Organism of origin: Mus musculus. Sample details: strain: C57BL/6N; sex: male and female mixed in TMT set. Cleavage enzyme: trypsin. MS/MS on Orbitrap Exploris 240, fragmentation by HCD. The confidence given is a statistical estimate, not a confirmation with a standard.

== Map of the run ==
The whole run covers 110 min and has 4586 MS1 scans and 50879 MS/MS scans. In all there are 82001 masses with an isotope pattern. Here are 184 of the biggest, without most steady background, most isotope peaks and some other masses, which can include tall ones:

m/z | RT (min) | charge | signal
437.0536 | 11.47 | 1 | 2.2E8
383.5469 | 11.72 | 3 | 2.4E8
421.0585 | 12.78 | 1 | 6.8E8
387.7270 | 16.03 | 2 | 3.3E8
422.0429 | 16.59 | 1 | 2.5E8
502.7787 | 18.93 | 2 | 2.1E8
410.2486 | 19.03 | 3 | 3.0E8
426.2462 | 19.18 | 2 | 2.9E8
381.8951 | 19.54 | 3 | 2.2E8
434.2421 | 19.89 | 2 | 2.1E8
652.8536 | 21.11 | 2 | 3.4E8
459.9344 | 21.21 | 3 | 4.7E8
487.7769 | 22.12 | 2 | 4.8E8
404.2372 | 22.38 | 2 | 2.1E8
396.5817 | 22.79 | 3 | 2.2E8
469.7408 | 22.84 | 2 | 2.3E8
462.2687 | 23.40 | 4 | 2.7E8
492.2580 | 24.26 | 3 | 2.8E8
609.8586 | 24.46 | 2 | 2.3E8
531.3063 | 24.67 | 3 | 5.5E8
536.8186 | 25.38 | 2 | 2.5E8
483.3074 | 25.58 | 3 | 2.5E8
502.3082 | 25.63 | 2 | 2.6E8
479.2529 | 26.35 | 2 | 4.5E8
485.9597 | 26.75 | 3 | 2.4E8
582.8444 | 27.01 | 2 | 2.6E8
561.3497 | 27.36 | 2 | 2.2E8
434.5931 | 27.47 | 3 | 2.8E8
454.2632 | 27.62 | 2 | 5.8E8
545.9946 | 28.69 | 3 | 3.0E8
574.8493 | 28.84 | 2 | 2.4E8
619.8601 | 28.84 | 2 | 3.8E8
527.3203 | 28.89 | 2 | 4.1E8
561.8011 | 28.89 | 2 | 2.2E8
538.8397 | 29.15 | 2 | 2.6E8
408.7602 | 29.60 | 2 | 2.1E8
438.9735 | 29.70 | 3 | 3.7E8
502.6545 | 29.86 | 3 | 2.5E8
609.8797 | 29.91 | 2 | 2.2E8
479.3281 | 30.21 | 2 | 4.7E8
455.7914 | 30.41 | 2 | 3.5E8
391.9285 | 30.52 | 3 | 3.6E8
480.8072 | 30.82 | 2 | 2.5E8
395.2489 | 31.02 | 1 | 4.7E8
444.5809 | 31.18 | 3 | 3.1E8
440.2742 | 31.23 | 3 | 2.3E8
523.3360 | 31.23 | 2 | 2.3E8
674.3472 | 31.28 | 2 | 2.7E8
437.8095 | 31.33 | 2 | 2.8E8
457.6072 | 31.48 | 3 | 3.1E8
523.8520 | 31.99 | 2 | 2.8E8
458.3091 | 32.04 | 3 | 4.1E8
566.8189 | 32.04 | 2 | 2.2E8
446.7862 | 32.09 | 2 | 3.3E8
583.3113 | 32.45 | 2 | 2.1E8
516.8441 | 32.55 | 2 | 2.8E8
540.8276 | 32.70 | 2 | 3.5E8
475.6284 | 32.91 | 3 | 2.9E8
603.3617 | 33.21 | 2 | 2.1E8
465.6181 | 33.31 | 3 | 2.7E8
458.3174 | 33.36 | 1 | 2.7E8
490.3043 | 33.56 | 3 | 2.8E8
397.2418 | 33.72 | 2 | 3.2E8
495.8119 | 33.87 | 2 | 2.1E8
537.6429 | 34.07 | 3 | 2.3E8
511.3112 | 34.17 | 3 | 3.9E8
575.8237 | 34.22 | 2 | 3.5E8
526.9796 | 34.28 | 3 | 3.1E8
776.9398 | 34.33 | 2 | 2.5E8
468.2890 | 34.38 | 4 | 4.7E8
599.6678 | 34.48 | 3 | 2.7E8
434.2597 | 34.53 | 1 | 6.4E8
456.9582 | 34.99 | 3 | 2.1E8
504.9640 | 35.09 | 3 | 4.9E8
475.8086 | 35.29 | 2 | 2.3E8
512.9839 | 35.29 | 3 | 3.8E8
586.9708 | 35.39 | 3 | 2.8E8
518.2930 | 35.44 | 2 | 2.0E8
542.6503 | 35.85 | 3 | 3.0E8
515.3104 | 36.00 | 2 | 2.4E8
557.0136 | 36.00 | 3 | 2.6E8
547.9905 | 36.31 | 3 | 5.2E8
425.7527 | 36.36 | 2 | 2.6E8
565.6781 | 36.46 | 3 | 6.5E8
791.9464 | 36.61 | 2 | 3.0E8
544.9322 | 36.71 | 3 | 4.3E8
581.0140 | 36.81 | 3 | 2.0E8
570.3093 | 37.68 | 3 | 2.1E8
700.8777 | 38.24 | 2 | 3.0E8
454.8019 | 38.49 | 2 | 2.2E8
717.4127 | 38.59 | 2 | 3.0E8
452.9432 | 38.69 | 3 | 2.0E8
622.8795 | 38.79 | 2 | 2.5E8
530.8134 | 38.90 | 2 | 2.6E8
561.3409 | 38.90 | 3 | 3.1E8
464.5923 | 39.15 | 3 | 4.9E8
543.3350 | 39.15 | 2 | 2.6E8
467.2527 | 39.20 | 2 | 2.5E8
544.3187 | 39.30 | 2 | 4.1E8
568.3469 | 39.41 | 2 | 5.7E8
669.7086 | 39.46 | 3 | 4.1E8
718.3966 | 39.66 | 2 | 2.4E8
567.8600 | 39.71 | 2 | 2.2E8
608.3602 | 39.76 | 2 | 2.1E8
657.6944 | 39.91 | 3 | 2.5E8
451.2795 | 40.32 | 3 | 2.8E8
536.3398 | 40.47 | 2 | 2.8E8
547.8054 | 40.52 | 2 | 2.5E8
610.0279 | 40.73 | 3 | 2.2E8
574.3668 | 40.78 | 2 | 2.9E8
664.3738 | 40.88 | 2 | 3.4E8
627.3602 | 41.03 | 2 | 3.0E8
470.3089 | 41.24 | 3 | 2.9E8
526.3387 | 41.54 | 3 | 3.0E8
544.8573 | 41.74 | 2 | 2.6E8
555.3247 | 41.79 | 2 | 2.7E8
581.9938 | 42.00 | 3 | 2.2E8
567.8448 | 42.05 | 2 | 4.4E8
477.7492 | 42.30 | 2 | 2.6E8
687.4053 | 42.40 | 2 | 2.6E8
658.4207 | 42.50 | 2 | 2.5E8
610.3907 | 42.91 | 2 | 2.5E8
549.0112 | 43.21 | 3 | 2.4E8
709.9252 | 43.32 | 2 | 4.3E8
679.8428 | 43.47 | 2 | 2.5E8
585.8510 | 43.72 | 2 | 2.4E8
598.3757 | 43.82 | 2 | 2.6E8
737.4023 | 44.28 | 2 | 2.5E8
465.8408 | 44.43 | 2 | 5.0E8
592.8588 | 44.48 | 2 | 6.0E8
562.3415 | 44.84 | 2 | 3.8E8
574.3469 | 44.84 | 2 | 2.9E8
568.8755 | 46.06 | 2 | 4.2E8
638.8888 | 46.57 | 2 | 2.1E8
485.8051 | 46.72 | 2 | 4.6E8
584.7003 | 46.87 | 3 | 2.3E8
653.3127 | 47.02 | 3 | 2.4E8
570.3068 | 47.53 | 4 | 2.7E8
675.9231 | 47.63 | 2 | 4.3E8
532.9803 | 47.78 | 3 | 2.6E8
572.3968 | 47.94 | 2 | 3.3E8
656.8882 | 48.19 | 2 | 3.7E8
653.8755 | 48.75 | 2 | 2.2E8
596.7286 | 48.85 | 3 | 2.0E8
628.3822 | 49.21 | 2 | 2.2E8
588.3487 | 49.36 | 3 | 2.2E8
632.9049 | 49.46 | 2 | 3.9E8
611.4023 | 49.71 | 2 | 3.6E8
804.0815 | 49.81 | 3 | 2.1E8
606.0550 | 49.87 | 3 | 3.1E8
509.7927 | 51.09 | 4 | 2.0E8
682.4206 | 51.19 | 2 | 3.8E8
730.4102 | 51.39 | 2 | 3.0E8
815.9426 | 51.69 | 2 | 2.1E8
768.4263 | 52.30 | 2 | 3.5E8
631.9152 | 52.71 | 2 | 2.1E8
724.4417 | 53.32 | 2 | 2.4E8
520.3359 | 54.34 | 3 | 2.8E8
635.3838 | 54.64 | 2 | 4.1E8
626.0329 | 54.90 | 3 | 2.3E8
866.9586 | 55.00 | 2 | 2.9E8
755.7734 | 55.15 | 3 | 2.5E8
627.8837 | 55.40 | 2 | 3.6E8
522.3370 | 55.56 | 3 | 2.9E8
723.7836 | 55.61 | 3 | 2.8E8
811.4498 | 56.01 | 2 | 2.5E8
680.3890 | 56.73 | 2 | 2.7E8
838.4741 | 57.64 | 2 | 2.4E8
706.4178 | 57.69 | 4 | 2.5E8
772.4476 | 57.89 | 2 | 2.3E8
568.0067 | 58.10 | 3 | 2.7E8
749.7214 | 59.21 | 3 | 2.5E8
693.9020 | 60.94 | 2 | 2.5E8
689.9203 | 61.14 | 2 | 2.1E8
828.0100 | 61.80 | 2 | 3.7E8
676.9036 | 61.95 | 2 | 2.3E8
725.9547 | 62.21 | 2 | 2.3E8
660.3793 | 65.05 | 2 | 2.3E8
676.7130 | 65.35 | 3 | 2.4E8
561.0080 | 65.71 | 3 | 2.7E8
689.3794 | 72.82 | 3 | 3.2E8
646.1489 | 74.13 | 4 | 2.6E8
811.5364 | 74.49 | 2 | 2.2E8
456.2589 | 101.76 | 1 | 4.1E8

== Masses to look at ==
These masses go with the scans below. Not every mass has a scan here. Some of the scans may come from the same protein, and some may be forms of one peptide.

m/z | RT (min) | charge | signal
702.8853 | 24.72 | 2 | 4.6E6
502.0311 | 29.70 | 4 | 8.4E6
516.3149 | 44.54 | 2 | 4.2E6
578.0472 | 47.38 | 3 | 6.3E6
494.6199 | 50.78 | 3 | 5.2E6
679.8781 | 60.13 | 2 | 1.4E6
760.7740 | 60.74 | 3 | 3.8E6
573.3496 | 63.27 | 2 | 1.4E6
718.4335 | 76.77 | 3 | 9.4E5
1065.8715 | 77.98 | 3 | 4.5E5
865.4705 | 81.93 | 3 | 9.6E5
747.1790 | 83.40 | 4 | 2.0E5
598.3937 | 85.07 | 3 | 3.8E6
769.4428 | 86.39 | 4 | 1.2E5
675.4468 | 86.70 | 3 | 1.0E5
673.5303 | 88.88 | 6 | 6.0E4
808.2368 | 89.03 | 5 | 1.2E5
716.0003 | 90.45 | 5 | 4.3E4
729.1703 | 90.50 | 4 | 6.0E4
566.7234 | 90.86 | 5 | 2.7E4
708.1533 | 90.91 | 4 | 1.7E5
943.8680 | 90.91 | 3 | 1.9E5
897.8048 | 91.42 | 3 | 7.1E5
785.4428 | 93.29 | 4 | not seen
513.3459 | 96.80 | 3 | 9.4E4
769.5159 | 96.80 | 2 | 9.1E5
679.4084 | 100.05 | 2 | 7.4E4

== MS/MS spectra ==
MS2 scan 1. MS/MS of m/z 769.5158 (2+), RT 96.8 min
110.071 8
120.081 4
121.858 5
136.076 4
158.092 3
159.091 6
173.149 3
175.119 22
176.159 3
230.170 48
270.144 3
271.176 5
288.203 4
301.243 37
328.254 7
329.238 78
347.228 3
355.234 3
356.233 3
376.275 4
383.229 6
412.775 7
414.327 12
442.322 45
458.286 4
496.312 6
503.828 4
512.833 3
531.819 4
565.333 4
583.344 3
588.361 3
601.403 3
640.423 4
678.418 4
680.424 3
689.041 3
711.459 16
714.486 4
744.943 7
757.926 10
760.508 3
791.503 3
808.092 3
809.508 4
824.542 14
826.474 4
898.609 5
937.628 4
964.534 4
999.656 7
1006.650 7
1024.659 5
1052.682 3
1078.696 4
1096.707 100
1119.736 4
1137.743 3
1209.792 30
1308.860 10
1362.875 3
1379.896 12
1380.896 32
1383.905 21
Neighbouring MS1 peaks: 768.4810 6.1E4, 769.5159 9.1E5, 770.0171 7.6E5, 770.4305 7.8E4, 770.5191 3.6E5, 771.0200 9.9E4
Sequences that fit:
1. [TMT6plex]-VIPTALLSLLLR 0.99
From: Glucokinase regulatory protein (Gckr, Q91X44)
Marked peaks: y1-NH3 at 158.09, y1 at 175.12, whole tag at 230.17, int(PTA) at 270.14, y2-NH3 at 271.18, y2 at 288.20, a1 at 301.24, b1 at 329.24, int(IPTA) at 383.23, a2 at 414.33, b2 at 442.32, int(PTALL) at 496.31, int(PTALLS) at 583.34, y5 at 601.40, b4 at 640.42, b5 at 711.46, y6 at 714.49, precursor-H2O(2+) at 760.51, b6 at 824.54, y8 at 898.61, b7 at 937.63, y9 at 999.66, b8-H2O at 1006.65, b8 at 1024.66, y10-H2O at 1078.70, y10 at 1096.71, b9-H2O at 1119.74, b9 at 1137.74, y11 at 1209.79

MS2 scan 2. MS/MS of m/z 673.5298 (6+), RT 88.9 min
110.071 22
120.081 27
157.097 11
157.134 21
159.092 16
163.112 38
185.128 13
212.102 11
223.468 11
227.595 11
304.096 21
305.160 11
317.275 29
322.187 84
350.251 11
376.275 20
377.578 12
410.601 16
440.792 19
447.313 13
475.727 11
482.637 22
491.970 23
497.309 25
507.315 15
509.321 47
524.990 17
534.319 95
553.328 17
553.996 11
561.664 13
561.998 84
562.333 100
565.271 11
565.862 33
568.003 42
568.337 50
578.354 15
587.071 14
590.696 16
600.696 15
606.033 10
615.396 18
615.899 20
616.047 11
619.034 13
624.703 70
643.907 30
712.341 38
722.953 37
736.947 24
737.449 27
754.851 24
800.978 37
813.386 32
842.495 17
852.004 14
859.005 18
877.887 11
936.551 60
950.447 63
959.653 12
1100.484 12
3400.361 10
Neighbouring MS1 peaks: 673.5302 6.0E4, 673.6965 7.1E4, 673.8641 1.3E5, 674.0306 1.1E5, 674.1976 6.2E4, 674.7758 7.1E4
Sequences that fit:
1. [TMT6plex]-K[TMT6plex]GHVHLVGWQTLGIIAIMDGVEC[Carbamidomethyl]IHTFGADFR 0.99
From: Glucokinase regulatory protein (Gckr, Q91X44)
Marked peaks: Imm-H at 110.07, Imm-F at 120.08, int(VG) at 157.10, int(IA-CO) at 157.13, Imm-W at 159.09, int(IA) at 185.13, int(MDG) at 304.10, y2-NH3 at 305.16, y2 at 322.19, b6(3+) at 377.58, b7(3+) at 410.60, b4(2+) at 440.79, y8(2+) at 475.73, b5(2+) at 509.32, b10(3+) at 534.32, y5 at 565.27, b6(2+) at 565.86, b11(3+) at 568.00, b11(3+) iso1 at 568.34, b7(2+) at 615.40, b7(2+) iso1 at 615.90, b13(3+) at 624.70, b8(2+) at 643.91, y6 at 712.34, b9(2+) at 736.95, b9(2+) iso1 at 737.45, y13(2+) at 754.85, b10(2+) at 800.98, y7 at 813.39, b11-H2O(2+) at 842.50, y15(2+) at 877.89, b13(2+) at 936.55, y8 at 950.45

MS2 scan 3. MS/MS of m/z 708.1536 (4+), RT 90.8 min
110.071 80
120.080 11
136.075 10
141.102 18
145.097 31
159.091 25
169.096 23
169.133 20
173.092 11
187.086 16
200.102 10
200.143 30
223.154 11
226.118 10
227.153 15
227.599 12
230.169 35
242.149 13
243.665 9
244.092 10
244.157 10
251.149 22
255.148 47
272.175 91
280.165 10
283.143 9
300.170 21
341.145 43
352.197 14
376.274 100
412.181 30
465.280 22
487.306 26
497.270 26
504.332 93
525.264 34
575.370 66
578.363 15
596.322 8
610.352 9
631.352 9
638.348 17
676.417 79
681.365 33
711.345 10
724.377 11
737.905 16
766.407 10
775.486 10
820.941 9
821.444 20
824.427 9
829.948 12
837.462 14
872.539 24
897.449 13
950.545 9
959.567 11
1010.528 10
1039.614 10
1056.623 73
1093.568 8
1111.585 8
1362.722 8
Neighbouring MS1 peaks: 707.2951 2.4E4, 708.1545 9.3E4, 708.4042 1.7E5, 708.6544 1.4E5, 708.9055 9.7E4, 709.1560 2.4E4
Sequences that fit:
1. WLPAGDALLQMITIHLPSPVTAQK[TMT6plex] 0.90
From: Elongation factor 2 (Eef2, P58252)
Marked peaks: Imm-H at 110.07, int(PA-CO) at 141.10, int(TA-CO) at 145.10, Imm-W at 159.09, int(PA) at 169.10, int(TA) at 173.09, int(AQ) at 200.10, int(IH-CO) at 223.15, int(PAG) at 226.12, whole tag at 230.17, int(LQ) at 242.15, int(AGD) at 244.09, y2-NH3(2+) at 244.16, int(IH) at 251.15, a2 at 272.18, b2 at 300.17, int(PAGD) at 341.15, int(TIH) at 352.20, y1 at 376.27, int(PAGDA) at 412.18, int(ITIH) at 465.28, y2-NH3 at 487.31, int(PVTAQ) at 497.27, y2 at 504.33, int(PAGDAL) at 525.26, y3 at 575.37, y4 at 676.42, b7 at 711.35, y5 at 775.49, b8 at 824.43, y6 at 872.54, y7 at 959.57, y8 at 1056.62

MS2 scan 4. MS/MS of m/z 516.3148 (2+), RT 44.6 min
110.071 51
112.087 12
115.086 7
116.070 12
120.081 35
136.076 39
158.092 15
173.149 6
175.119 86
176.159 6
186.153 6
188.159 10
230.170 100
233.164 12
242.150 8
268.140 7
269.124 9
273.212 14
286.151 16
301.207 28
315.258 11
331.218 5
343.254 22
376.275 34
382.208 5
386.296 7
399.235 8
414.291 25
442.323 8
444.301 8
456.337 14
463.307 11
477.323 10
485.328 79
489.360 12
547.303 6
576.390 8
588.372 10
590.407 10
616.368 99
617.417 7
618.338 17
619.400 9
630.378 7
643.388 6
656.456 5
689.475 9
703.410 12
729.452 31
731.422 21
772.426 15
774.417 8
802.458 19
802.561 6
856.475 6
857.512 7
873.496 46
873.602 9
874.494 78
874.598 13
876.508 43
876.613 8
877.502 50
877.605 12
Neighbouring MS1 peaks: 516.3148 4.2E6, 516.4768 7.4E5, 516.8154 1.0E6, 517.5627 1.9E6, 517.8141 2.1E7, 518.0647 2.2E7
Sequences that fit:
1. [TMT6plex]-ALAMLQR 0.99
From: Glucokinase regulatory protein (Gckr, Q91X44)
Marked peaks: Imm-R-NH3 at 112.09, y1-NH3 at 158.09, y1 at 175.12, whole tag at 230.17, a1 at 273.21, y2-NH3 at 286.15, b1 at 301.21, a2 at 386.30, y3-NH3 at 399.24, b2 at 414.29, b3 at 485.33, y4 at 547.30, a4 at 588.37, b4 at 616.37, y5 at 618.34, b5 at 729.45, y6 at 731.42, b6 at 857.51

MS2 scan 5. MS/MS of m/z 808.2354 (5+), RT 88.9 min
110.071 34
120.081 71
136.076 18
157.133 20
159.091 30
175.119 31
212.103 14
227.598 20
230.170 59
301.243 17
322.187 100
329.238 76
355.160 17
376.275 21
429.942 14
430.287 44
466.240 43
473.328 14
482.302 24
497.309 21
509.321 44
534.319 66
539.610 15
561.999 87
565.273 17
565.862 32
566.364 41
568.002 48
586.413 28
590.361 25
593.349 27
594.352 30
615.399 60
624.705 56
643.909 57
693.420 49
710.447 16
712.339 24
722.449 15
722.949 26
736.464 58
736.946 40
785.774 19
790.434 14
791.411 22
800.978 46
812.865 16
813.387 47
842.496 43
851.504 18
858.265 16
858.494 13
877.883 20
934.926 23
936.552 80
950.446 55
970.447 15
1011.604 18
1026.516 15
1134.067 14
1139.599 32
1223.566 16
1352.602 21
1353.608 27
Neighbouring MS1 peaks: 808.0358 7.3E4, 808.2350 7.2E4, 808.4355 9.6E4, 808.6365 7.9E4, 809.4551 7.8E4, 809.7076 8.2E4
Sequences that fit:
1. [TMT6plex]-K[TMT6plex]GHVHLVGWQTLGIIAIMDGVEC[Carbamidomethyl]IHTFGADFR picked at isotope +1 0.99
From: Glucokinase regulatory protein (Gckr, Q91X44)
Marked peaks: Imm-H at 110.07, Imm-F at 120.08, Imm-W at 159.09, y1 at 175.12, whole tag at 230.17, y2 at 322.19, b5(2+) at 509.32, b10(3+) at 534.32, y5 at 565.27, b6(2+) at 565.86, b6(2+) iso1 at 566.36, b11(3+) at 568.00, b7(2+) at 615.40, b13(3+) at 624.71, b8(2+) at 643.91, y6 at 712.34, b9(2+) at 736.95, b10(2+) at 800.98, y7 at 813.39, b11-H2O(2+) at 842.50, b11(2+) at 851.50, y15(2+) at 877.88, b13(2+) at 936.55, y8 at 950.45, y10 at 1223.57, y11 at 1352.60, y11 iso1 at 1353.61

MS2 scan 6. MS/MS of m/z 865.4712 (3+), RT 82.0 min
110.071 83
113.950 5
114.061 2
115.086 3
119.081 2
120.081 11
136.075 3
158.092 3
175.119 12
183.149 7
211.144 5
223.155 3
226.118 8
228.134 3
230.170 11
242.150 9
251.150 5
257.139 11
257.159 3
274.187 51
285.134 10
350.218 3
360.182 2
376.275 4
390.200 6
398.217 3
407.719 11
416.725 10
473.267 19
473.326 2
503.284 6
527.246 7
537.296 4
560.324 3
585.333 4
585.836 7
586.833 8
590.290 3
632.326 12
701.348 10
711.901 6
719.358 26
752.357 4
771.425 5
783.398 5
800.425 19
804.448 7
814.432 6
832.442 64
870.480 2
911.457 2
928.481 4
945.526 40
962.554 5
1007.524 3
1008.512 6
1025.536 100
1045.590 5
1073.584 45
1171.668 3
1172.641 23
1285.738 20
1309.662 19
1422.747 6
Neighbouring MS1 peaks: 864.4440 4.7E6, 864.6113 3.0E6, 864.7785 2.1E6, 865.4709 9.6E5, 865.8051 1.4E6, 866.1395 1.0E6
Sequences that fit:
1. [TMT6plex]-C[Carbamidomethyl]IESLLQVIHFPQPLSNDVR 0.99
From: Glucokinase regulatory protein (Gckr, Q91X44)
Marked peaks: Imm-H at 110.07, Imm-F at 120.08, y1-NH3 at 158.09, y1 at 175.12, int(PL-CO) at 183.15, int(PL) at 211.14, int(IH-CO) at 223.16, int(PQ) at 226.12, int(QV) at 228.13, whole tag at 230.17, int(LQ) at 242.15, int(IH) at 251.15, int(HF-CO) at 257.14, y2-NH3 at 257.16, y2 at 274.19, int(HF) at 285.13, int(VIH) at 350.22, b1 at 390.20, int(IHF) at 398.22, b2 at 503.28, int(PLSND) at 527.25, y5 at 590.29, b3 at 632.33, b4-H2O at 701.35, b10(2+) at 711.90, b4 at 719.36, y7-NH3 at 783.40, y7 at 800.43, a5 at 804.45, b5-H2O at 814.43, b5 at 832.44, y8-NH3 at 911.46, y8 at 928.48, b6 at 945.53, y9-H2O at 1007.52, y9-NH3 at 1008.51, y9 at 1025.54, a7 at 1045.59, b7 at 1073.58, b9 at 1285.74, y11 at 1309.66, y12 at 1422.75

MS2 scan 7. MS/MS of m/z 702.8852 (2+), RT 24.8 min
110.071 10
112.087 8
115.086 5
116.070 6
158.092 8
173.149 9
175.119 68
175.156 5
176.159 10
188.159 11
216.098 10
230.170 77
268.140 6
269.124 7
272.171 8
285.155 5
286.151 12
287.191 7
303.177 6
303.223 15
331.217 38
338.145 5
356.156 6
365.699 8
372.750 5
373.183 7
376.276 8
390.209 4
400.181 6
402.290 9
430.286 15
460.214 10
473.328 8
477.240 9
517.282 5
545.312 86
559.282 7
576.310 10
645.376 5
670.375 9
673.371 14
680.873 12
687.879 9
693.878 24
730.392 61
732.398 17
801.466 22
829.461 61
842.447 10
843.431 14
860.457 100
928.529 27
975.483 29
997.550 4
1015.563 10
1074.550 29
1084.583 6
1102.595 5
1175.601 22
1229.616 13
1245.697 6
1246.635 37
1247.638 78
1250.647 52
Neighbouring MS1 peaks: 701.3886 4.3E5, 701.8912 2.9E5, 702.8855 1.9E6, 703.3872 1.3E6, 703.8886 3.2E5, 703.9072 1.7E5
Sequences that fit:
1. [TMT6plex]-TVDQGVVSSQR 0.99
From: Glucokinase regulatory protein (Gckr, Q91X44)
Marked peaks: Imm-R-NH3 at 112.09, y1-NH3 at 158.09, y1 at 175.12, int(SQ) at 216.10, whole tag at 230.17, int(QGV) at 285.16, y2-NH3 at 286.15, y2 at 303.18, a1 at 303.22, b1 at 331.22, y3-NH3 at 373.18, y3 at 390.21, int(VDQG) at 400.18, a2 at 402.29, b2 at 430.29, y4-NH3 at 460.21, y4 at 477.24, b3 at 545.31, y5-NH3 at 559.28, y5 at 576.31, a4 at 645.38, b4 at 673.37, precursor-H2O(2+) at 693.88, b5 at 730.39, y7 at 732.40, a6 at 801.47, b6 at 829.46, y8-H2O at 842.45, y8-NH3 at 843.43, y8 at 860.46, b7 at 928.53, y9 at 975.48, b8-H2O at 997.55, b8 at 1015.56, y10 at 1074.55, b9-H2O at 1084.58, b9 at 1102.60

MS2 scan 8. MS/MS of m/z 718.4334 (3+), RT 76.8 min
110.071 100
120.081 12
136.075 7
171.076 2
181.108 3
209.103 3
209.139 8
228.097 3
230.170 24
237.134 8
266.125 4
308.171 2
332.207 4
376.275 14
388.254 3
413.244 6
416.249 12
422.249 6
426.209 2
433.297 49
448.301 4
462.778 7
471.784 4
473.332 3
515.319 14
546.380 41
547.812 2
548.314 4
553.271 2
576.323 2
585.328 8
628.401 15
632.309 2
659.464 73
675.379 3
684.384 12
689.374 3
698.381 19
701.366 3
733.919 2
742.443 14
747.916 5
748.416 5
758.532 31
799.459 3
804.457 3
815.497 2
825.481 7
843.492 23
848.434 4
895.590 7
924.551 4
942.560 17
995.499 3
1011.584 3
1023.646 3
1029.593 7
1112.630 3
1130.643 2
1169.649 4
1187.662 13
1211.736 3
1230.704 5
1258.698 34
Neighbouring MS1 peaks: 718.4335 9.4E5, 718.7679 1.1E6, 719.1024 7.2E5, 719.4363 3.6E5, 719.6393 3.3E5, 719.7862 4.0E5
Sequences that fit:
1. [TMT6plex]-WVLNTVSTGAHVLLGK[TMT6plex] 0.99
From: Glucokinase regulatory protein (Gckr, Q91X44)
Marked peaks: Imm-H at 110.07, int(AH-CO) at 181.11, int(AH) at 209.10, int(HV-CO) at 209.14, whole tag at 230.17, int(HV) at 237.13, int(GAH) at 266.13, int(AHV) at 308.17, y1 at 376.28, a1 at 388.25, b1 at 416.25, y2 at 433.30, y6(2+) at 448.30, b2 at 515.32, y3 at 546.38, b3 at 628.40, y4 at 659.46, b11-H2O(2+) at 689.37, b11(2+) at 698.38, b4 at 742.44, b12(2+) at 747.92, b12(2+) iso1 at 748.42, y5 at 758.53, b13(2+) at 804.46, a5 at 815.50, b5-H2O at 825.48, b5 at 843.49, y6 at 895.59, b6-H2O at 924.55, b6 at 942.56, b7-H2O at 1011.58, y8 at 1023.65, b7 at 1029.59, b8-H2O at 1112.63, b8 at 1130.64, b9-H2O at 1169.65, b9 at 1187.66, y10 at 1211.74, a10 at 1230.70, b10 at 1258.70

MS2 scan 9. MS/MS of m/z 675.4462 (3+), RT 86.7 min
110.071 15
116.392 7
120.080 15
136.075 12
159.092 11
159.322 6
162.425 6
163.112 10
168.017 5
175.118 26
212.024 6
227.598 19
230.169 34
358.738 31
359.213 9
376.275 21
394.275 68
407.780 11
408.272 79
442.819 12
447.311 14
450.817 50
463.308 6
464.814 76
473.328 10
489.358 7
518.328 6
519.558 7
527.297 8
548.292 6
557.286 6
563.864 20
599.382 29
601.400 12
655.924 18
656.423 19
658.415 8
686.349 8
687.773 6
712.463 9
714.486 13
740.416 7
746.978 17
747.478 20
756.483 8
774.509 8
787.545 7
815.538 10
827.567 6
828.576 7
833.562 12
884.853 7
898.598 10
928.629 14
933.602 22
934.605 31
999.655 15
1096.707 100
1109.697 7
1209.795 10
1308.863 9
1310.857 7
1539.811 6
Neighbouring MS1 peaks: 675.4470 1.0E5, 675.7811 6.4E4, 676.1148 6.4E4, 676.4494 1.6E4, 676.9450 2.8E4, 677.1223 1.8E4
Compared with scan 1, the neutral mass is about 486.30 Da heavier. Shared peaks include scan 1's y1, y5, y6, y8, y9, y10 and y11. Moved by the same mass: scan 1's b1 to 815.54 (b3 here), b2 to 928.63 (b4 here).
Sequences that fit:
1. [TMT6plex]-EK[TMT6plex]VIPTALLSLLLR 0.99
From: Glucokinase regulatory protein (Gckr, Q91X44)
Marked peaks: y1 at 175.12, whole tag at 230.17, b2(2+) at 358.74, b1 at 359.21, b3(2+) at 408.27, b4(2+) at 464.81, b6(2+) at 563.86, b7(2+) at 599.38, y5 at 601.40, b8(2+) at 655.92, b8(2+) iso1 at 656.42, b9(2+) at 712.46, y6 at 714.49, b10-H2O(2+) at 746.98, b10-H2O(2+) iso1 at 747.48, a3 at 787.55, b3 at 815.54, y7 at 827.57, y13(2+) at 833.56, y8 at 898.60, b4 at 928.63, y9 at 999.66, y10 at 1096.71, b6-NH3 at 1109.70, y11 at 1209.80, y12 at 1308.86

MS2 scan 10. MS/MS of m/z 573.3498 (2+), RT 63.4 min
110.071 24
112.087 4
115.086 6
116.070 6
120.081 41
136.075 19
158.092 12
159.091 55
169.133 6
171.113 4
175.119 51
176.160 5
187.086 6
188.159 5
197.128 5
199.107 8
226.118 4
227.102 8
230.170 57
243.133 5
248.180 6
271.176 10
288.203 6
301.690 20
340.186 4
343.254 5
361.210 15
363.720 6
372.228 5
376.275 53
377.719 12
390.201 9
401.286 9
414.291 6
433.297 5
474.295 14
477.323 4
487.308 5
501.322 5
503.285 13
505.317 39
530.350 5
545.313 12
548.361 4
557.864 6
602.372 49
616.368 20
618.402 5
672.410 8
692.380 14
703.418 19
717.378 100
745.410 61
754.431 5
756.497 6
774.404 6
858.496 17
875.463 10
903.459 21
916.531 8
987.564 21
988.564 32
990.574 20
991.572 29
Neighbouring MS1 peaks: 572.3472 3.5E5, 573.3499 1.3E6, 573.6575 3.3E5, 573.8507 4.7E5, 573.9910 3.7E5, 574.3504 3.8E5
Sequences that fit:
1. [TMT6plex]-C[Carbamidomethyl]LLEILR 0.99
From: Glucokinase regulatory protein (Gckr, Q91X44)
Marked peaks: Imm-R-NH3 at 112.09, y1-NH3 at 158.09, y1 at 175.12, whole tag at 230.17, y2-NH3 at 271.18, y2 at 288.20, b1 at 390.20, y3 at 401.29, b2 at 503.29, b3 at 616.37, b4 at 745.41, y6 at 756.50, b5 at 858.50

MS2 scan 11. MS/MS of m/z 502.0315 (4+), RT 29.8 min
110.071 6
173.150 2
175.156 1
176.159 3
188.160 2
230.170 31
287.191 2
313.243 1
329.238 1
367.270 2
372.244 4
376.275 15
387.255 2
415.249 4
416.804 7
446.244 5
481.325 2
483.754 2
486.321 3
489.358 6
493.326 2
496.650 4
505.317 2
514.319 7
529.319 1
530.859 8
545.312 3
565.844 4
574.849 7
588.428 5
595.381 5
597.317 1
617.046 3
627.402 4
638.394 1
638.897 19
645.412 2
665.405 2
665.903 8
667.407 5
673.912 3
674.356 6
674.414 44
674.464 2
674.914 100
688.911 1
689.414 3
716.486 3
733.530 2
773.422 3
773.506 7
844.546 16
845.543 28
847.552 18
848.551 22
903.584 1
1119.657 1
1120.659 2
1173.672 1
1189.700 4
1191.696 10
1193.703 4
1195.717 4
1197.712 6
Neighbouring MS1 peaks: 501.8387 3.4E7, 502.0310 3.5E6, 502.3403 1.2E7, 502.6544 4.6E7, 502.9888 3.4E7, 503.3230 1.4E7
Sequences that fit:
1. [TMT6plex]-AAPISC[Carbamidomethyl]HVQVAHEK[TMT6plex] 0.90
From: Glucokinase regulatory protein (Gckr, Q91X44)
Marked peaks: Imm-H at 110.07, whole tag at 230.17, b2 at 372.24, y1 at 376.28, b7(2+) at 483.75, y2 at 505.32, b9(2+) at 597.32

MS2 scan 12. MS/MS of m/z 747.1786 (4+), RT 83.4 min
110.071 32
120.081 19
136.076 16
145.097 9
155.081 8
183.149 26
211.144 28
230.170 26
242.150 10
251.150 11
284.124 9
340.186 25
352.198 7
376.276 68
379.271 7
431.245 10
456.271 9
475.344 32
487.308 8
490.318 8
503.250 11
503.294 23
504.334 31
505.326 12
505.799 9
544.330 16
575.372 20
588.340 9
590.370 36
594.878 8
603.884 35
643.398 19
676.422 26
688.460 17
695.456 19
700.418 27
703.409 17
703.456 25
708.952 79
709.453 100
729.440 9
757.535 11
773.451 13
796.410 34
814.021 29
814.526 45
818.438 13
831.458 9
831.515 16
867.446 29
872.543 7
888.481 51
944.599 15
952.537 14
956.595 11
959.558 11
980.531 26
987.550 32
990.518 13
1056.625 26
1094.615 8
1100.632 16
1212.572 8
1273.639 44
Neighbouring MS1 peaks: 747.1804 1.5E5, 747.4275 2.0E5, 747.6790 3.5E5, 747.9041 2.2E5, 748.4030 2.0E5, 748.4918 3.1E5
Against scan 3, the neutral mass is about 156.10 Da heavier. The peaks in common include scan 3's y1, y2, y3, y4, y6 and y8. Shifted by that mass: that scan's b2 to 456.27 (b3 here), b7 to 867.45 (b8 here), b8 to 980.53 (b9 here).
Sequences that fit:
1. RWLPAGDALLQMITIHLPSPVTAQK[TMT6plex] 0.90
From: Elongation factor 2 (Eef2, P58252)
Marked peaks: Imm-H at 110.07, whole tag at 230.17, int(TIH) at 352.20, y1 at 376.28, b3 at 456.27, y2-NH3 at 487.31, y2 at 504.33, y3 at 575.37, y4 at 676.42, b7 at 796.41, b15-H2O(2+) at 831.46, b8 at 867.45, y6 at 872.54, a9 at 952.54, b9 at 980.53, y8 at 1056.63

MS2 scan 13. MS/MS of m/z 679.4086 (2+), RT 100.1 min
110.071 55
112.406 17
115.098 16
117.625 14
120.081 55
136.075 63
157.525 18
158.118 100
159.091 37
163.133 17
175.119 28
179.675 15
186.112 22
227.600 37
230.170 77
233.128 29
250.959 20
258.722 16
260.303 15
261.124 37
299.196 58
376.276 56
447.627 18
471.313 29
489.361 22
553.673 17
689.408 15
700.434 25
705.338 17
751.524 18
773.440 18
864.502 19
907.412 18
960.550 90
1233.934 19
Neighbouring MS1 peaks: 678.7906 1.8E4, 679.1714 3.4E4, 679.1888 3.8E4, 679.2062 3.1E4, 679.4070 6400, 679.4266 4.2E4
Sequences that fit: no confident match

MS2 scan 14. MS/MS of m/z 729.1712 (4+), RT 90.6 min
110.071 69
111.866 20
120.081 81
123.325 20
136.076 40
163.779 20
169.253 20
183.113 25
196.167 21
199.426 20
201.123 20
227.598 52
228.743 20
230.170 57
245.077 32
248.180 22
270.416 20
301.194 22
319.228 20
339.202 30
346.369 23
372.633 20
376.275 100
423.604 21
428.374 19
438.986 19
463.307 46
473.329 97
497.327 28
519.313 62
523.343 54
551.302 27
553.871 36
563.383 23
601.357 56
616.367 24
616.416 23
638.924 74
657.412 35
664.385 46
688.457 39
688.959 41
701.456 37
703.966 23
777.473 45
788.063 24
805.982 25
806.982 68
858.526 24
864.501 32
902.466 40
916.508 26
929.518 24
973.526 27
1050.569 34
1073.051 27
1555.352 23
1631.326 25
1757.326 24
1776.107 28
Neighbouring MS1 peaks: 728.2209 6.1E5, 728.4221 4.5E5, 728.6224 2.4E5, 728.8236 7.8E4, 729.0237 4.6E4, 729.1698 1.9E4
Sequences that fit:
1. [TMT6plex]-GYTLLSEGIDEMVGIIYK[TMT6plex]PK[TMT6plex] 0.99
From: U5 small nuclear ribonucleoprotein 200 kDa helicase (Snrnp200, Q6P4T2)
Marked peaks: Imm-Y at 136.08, whole tag at 230.17, y1 at 376.28, y2 at 473.33, y4(2+) at 497.33, b3 at 551.30, y5(2+) at 553.87, y7(2+) at 638.92, b4 at 664.39, y8(2+) at 688.46, y8(2+) iso1 at 688.96, b5 at 777.47, b6 at 864.50, b8 at 1050.57

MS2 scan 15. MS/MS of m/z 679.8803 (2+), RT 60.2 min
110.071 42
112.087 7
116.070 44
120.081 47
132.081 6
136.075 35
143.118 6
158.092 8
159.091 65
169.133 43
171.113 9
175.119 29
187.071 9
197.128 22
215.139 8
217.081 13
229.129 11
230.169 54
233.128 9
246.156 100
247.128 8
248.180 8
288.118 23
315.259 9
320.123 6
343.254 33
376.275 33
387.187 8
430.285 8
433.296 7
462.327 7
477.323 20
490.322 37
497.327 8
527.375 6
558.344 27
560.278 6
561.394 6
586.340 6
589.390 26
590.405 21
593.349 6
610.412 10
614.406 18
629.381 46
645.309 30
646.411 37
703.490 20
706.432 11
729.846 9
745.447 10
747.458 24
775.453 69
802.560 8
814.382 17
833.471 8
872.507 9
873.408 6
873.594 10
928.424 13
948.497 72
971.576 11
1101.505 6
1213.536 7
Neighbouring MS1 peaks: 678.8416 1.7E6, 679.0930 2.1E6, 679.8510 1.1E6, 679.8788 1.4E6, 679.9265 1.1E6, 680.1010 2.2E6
Sequences that fit:
1. [TMT6plex]-SIQAFGDPVVP 0.95
From: Glucokinase regulatory protein (Gckr, Q91X44)
Marked peaks: y1 at 116.07, Imm-F at 120.08, y2-H2O at 197.13, y2 at 215.14, whole tag at 230.17, b2 at 430.29, b3 at 558.34, b4 at 629.38, b6 at 833.47, b7 at 948.50

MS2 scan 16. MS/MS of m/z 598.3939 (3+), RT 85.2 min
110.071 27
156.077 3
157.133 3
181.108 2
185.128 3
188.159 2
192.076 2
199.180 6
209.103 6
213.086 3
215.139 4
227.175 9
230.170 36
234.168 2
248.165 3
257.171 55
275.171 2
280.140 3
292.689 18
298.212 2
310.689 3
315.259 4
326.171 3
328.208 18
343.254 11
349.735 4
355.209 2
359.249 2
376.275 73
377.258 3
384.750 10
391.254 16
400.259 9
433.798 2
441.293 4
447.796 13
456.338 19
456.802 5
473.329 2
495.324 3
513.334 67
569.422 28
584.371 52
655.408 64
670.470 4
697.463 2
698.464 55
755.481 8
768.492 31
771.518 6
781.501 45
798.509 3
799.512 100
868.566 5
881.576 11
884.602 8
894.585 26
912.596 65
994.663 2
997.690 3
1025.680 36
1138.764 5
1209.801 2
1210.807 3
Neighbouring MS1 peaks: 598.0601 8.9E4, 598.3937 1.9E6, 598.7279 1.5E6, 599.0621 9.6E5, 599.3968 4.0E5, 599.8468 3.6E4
Sequences that fit:
1. [TMT6plex]-ILLETLLLAAHK[TMT6plex] 0.99
From: Glucokinase regulatory protein (Gckr, Q91X44)
Marked peaks: Imm-H at 110.07, int(LA-CO) at 157.13, int(AH-CO) at 181.11, int(LA) at 185.13, int(LL-CO) at 199.18, int(AH) at 209.10, int(TL) at 215.14, int(LL) at 227.18, whole tag at 230.17, y2(2+) at 257.17, int(AAH) at 280.14, y3(2+) at 292.69, int(LLA) at 298.21, a1 at 315.26, y4(2+) at 328.21, b1 at 343.25, y1-NH3 at 359.25, y1 at 376.28, y5(2+) at 384.75, y6(2+) at 441.29, b2 at 456.34, y2-H2O at 495.32, y2 at 513.33, b3 at 569.42, y3 at 584.37, y4 at 655.41, a4 at 670.47, b4 at 698.46, y5 at 768.49, a5 at 771.52, b5-H2O at 781.50, b5 at 799.51, y6 at 881.58, a6 at 884.60, b6-H2O at 894.59, b6 at 912.60, y7 at 994.66, a7 at 997.69, b7 at 1025.68, b8 at 1138.76, b9 at 1209.80, b9 iso1 at 1210.81

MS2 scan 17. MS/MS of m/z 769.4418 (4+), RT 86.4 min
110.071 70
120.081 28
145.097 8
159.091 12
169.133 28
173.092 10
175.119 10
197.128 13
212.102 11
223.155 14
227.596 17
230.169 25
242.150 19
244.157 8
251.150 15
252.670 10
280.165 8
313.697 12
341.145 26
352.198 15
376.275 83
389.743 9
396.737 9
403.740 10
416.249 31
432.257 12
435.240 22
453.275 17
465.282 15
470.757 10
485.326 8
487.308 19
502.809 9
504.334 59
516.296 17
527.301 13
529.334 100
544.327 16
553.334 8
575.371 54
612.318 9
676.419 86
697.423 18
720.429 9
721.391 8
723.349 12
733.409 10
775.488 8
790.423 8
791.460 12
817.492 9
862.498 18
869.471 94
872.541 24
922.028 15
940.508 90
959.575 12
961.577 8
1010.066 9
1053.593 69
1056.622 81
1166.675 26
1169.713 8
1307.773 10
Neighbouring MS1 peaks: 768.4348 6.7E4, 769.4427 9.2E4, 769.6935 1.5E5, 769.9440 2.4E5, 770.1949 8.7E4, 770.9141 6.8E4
Compared with scan 3, the neutral mass is about 245.15 Da heavier. Shared peaks include that scan's y1, y2, y3, y4, y5, y6, y7 and y8.
Sequences that fit:
1. [TMT6plex]-WLPAGDALLQM[Oxidation]ITIHLPSPVTAQK[TMT6plex] 0.99
From: Elongation factor 2 (Eef2, P58252)
Marked peaks: Imm-H at 110.07, int(TA-CO) at 145.10, Imm-W at 159.09, int(PV-CO) at 169.13, int(TA) at 173.09, int(PV) at 197.13, int(IH-CO) at 223.16, whole tag at 230.17, int(LQ) at 242.15, y2-NH3(2+) at 244.16, int(IH) at 251.15, y2(2+) at 252.67, int(PAGD) at 341.15, int(TIH) at 352.20, y1 at 376.28, b1 at 416.25, int(ITIH) at 465.28, y2-NH3 at 487.31, y2 at 504.33, b2 at 529.33, y3 at 575.37, y4 at 676.42, b4 at 697.42, y5 at 775.49, y13(2+) at 817.49, b6 at 869.47, y6 at 872.54, b7 at 940.51, y7 at 959.58, b16(2+) at 1010.07, b8 at 1053.59, y8 at 1056.62, b9 at 1166.68, y9 at 1169.71

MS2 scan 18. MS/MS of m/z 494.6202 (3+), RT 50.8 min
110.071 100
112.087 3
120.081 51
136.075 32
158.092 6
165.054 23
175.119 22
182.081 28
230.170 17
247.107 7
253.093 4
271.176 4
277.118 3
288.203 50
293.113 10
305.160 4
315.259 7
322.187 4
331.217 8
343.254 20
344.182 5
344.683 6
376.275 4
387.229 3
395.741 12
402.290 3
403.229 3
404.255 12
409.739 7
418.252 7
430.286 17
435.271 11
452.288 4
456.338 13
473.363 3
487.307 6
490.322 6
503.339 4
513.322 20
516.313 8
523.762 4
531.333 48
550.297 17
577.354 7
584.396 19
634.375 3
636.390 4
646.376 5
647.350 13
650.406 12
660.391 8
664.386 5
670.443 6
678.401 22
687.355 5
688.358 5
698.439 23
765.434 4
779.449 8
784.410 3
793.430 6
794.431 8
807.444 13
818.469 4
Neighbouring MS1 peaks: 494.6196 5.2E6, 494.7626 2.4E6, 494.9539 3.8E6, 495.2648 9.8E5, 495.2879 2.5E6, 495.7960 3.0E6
Sequences that fit:
1. [TMT6plex]-ILQNHMLDLR 0.99
From: Glucokinase regulatory protein (Gckr, Q91X44)
Marked peaks: Imm-H at 110.07, Imm-R-NH3 at 112.09, y1-NH3 at 158.09, y1 at 175.12, whole tag at 230.17, y2-NH3 at 271.18, y2 at 288.20, a1 at 315.26, b1 at 343.25, y3 at 403.23, b5-NH3(2+) at 409.74, b5(2+) at 418.25, b2 at 456.34, y4 at 516.31, b3 at 584.40, y5 at 647.35, a4 at 670.44, b4 at 698.44, y6 at 784.41, b5-NH3 at 818.47
Probably mixed in: [TMT6plex]-IFSSEHDIFR/3 at m/z 493.93, with y2 at 322.19, y3 at 435.27, b2 at 490.32, y4 at 550.30, b3 at 577.35, b4 at 664.39, y5 at 687.36, b5 at 793.43

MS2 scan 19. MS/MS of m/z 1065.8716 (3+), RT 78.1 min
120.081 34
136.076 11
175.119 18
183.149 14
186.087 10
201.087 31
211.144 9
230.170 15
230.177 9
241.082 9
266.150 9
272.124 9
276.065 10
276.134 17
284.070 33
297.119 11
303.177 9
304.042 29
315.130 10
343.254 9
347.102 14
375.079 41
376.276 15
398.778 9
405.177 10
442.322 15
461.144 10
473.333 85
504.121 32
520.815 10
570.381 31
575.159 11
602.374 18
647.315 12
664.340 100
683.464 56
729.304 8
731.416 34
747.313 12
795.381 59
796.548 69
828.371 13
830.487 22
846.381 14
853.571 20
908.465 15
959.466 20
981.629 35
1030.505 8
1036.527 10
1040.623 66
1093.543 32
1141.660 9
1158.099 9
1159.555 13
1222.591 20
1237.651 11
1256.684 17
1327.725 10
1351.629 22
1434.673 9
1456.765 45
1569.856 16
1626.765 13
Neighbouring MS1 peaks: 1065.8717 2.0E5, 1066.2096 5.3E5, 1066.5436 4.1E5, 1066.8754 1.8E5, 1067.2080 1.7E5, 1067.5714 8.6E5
Sequences that fit:
1. [TMT6plex]-IVQLLGQC[Carbamidomethyl]DAEIFQEEGQIMPTYQR 0.99
From: Glucokinase regulatory protein (Gckr, Q91X44)
Marked peaks: Imm-F at 120.08, Imm-Y at 136.08, y1 at 175.12, int(GQ) at 186.09, int(AE) at 201.09, whole tag at 230.17, int(C[Carbamidomethyl]D) at 276.07, int(FQ) at 276.13, int(EGQ-H2O) at 297.12, y2 at 303.18, int(EGQ) at 315.13, b1 at 343.25, int(C[Carbamidomethyl]DA) at 347.10, int(FQE) at 405.18, b2 at 442.32, int(GQC[Carbamidomethyl]D) at 461.14, b3 at 570.38, y5-NH3 at 647.32, y5 at 664.34, b4 at 683.46, y6 at 795.38, b5 at 796.55, b6 at 853.57, y7 at 908.47, b7 at 981.63, y8 at 1036.53, y9 at 1093.54, b8 at 1141.66, y10 at 1222.59, b9 at 1256.68, b10 at 1327.73, y11 at 1351.63, b11 at 1456.77, b12 at 1569.86, y13 at 1626.77

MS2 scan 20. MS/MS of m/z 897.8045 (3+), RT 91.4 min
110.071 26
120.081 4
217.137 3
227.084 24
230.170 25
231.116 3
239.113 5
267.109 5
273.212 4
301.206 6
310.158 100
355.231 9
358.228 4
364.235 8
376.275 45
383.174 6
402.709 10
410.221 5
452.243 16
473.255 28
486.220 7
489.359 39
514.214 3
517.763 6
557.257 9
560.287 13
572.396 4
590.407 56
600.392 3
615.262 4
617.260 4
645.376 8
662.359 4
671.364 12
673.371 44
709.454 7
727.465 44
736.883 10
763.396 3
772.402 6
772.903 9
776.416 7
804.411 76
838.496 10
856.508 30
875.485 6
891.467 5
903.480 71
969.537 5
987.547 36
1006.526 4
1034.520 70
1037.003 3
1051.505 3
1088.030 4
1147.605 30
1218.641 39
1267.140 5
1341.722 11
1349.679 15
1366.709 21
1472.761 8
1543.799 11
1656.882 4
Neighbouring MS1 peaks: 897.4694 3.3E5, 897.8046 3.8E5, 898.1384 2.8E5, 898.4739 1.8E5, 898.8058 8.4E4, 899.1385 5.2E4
Sequences that fit: unknown

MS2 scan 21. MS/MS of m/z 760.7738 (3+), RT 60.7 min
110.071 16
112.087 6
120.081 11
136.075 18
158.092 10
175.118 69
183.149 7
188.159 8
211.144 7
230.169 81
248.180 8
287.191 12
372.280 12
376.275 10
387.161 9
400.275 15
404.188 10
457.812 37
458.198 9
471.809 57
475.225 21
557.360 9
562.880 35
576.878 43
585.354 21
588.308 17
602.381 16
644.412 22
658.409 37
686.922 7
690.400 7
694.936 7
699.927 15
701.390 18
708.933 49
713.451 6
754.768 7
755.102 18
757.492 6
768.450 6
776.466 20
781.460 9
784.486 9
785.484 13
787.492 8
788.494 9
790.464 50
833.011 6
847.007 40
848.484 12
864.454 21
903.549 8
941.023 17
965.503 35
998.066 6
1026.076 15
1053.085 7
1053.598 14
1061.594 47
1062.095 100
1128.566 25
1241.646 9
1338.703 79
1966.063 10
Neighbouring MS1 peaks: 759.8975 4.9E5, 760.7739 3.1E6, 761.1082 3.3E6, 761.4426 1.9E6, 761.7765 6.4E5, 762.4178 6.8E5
Sequences that fit:
1. [TMT6plex]-GLGQK[TMT6plex]PLYTYLIAGGDR 0.99
From: Glucokinase regulatory protein (Gckr, Q91X44)
Marked peaks: Imm-R-NH3 at 112.09, Imm-Y at 136.08, y1-NH3 at 158.09, y1 at 175.12, int(PL-CO) at 183.15, int(PL) at 211.14, whole tag at 230.17, b1 at 287.19, a2 at 372.28, y4-NH3 at 387.16, b2 at 400.28, y4 at 404.19, y5-NH3 at 458.20, b5(2+) at 471.81, y5 at 475.23, a4 at 557.36, b7(2+) at 576.88, b4 at 585.35, y6 at 588.31, b8(2+) at 658.41, b9-H2O(2+) at 699.93, y7 at 701.39, b9(2+) at 708.93, precursor-H2O(3+) at 754.77, precursor-NH3(3+) at 755.10, b10-H2O(2+) at 781.46, b10(2+) at 790.46, b11(2+) at 847.01, y13(2+) at 848.48, y8 at 864.45, b12(2+) at 903.55, y15(2+) at 941.02, y9 at 965.50, b16(2+) at 1053.60, y10 at 1128.57, y11 at 1241.65, y12 at 1338.70

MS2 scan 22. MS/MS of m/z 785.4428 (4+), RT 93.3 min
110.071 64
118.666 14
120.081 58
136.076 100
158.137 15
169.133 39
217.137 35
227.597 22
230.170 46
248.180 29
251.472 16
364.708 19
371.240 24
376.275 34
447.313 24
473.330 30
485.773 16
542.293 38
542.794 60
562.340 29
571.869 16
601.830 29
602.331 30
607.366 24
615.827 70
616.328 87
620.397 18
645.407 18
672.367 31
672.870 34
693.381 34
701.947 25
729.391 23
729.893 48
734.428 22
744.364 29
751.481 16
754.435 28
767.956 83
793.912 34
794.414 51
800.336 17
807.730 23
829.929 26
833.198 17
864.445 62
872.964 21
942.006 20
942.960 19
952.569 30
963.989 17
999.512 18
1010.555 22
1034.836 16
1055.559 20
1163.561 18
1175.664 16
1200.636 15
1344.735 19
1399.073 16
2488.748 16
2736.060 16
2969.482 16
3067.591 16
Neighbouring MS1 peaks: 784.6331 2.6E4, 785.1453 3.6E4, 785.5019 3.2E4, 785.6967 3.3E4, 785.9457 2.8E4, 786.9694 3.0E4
Sequences that fit:
1. [TMT6plex]-YLVELGC[Carbamidomethyl]IK[TMT6plex]PLC[Carbamidomethyl]DLLTVMDAK[TMT6plex] 0.85
From: Importin subunit alpha-5 (Kpna1, Q60960)
Marked peaks: Imm-Y at 136.08, whole tag at 230.17, y1 at 376.28, y2 at 447.31, y3 at 562.34, y4 at 693.38, b4 at 734.43, b9(2+) at 767.96, y12-NH3(2+) at 794.41, b13(2+) at 1010.56

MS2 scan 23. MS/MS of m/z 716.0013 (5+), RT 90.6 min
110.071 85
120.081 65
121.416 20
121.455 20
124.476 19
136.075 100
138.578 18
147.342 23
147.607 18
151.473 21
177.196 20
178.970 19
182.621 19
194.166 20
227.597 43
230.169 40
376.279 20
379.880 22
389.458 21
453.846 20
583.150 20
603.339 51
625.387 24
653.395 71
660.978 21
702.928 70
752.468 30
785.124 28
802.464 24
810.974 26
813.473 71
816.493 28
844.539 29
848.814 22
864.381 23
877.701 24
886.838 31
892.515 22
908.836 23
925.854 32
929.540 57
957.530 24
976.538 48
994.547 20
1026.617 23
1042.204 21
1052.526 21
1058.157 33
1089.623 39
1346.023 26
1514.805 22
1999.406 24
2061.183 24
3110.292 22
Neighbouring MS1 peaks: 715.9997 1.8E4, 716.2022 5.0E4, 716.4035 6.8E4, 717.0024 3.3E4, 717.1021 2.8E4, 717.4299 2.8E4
Sequences that fit:
1. [TMT6plex]-LMEPIYLVEIQC[Carbamidomethyl]PEQVVGGIYGVLNRK[TMT6plex] 0.90
From: Elongation factor 2 (Eef2, P58252)
Marked peaks: Imm-Y at 136.08, whole tag at 230.17, y1 at 376.28, b3 at 603.34, y10(2+) at 653.40, y11(2+) at 702.93, y12(2+) at 752.47, b5 at 813.47, y13(2+) at 816.49, y15(2+) at 929.54, b6 at 976.54, b7 at 1089.62

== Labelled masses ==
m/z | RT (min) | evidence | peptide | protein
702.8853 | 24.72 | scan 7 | [TMT6plex]-TVDQGVVSSQR | Gckr
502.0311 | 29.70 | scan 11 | [TMT6plex]-AAPISC[Carbamidomethyl]HVQVAHEK[TMT6plex] | Gckr
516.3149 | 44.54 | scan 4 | [TMT6plex]-ALAMLQR | Gckr
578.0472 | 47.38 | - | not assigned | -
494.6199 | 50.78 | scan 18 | [TMT6plex]-ILQNHMLDLR | Gckr
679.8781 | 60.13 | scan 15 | [TMT6plex]-SIQAFGDPVVP | Gckr
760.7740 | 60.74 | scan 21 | [TMT6plex]-GLGQK[TMT6plex]PLYTYLIAGGDR | Gckr
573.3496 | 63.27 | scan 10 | [TMT6plex]-C[Carbamidomethyl]LLEILR | Gckr
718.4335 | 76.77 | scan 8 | [TMT6plex]-WVLNTVSTGAHVLLGK[TMT6plex] | Gckr
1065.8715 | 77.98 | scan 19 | [TMT6plex]-IVQLLGQC[Carbamidomethyl]DAEIFQEEGQIMPTYQR | Gckr
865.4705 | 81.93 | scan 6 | [TMT6plex]-C[Carbamidomethyl]IESLLQVIHFPQPLSNDVR | Gckr
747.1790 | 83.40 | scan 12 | RWLPAGDALLQMITIHLPSPVTAQK[TMT6plex] | Eef2
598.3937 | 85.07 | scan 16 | [TMT6plex]-ILLETLLLAAHK[TMT6plex] | Gckr
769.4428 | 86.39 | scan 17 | [TMT6plex]-WLPAGDALLQM[Oxidation]ITIHLPSPVTAQK[TMT6plex] | Eef2
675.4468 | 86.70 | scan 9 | [TMT6plex]-EK[TMT6plex]VIPTALLSLLLR | Gckr
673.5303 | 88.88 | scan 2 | [TMT6plex]-K[TMT6plex]GHVHLVGWQTLGIIAIMDGVEC[Carbamidomethyl]IHTFGADFR | Gckr
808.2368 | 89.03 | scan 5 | [TMT6plex]-K[TMT6plex]GHVHLVGWQTLGIIAIMDGVEC[Carbamidomethyl]IHTFGADFR picked at isotope +1 | Gckr
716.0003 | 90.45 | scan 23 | [TMT6plex]-LMEPIYLVEIQC[Carbamidomethyl]PEQVVGGIYGVLNRK[TMT6plex] | Eef2
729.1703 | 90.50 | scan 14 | [TMT6plex]-GYTLLSEGIDEMVGIIYK[TMT6plex]PK[TMT6plex] | Snrnp200
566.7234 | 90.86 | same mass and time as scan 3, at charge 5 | WLPAGDALLQMITIHLPSPVTAQK[TMT6plex] | Eef2
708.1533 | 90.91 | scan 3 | WLPAGDALLQMITIHLPSPVTAQK[TMT6plex] | Eef2
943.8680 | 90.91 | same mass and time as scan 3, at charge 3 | WLPAGDALLQMITIHLPSPVTAQK[TMT6plex] | Eef2
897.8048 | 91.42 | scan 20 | not assigned | -
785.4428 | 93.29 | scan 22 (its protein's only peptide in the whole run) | [TMT6plex]-YLVELGC[Carbamidomethyl]IK[TMT6plex]PLC[Carbamidomethyl]DLLTVMDAK[TMT6plex] | Kpna1 (rests on one peptide)
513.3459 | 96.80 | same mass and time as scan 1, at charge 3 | [TMT6plex]-VIPTALLSLLLR | Gckr
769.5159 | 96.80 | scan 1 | [TMT6plex]-VIPTALLSLLLR | Gckr
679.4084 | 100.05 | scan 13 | not assigned | -

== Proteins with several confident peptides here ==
- Scans 1, 2, 4, 5, 6, 7, 8, 9, 10, 11, 15, 16, 18, 19 and 21: 14 peptides of Glucokinase regulatory protein (Gckr, Q91X44). These scans cover residues 49-73, 127-143, 268-297, 327-358, 484-509, 519-525, 534-581 and 613-623 of its 623 residues.
- Scans 3, 12, 17 and 23: 3 peptides of Elongation factor 2 (Eef2, P58252). These scans cover residues 342-366 and 740-766 of its 858 residues.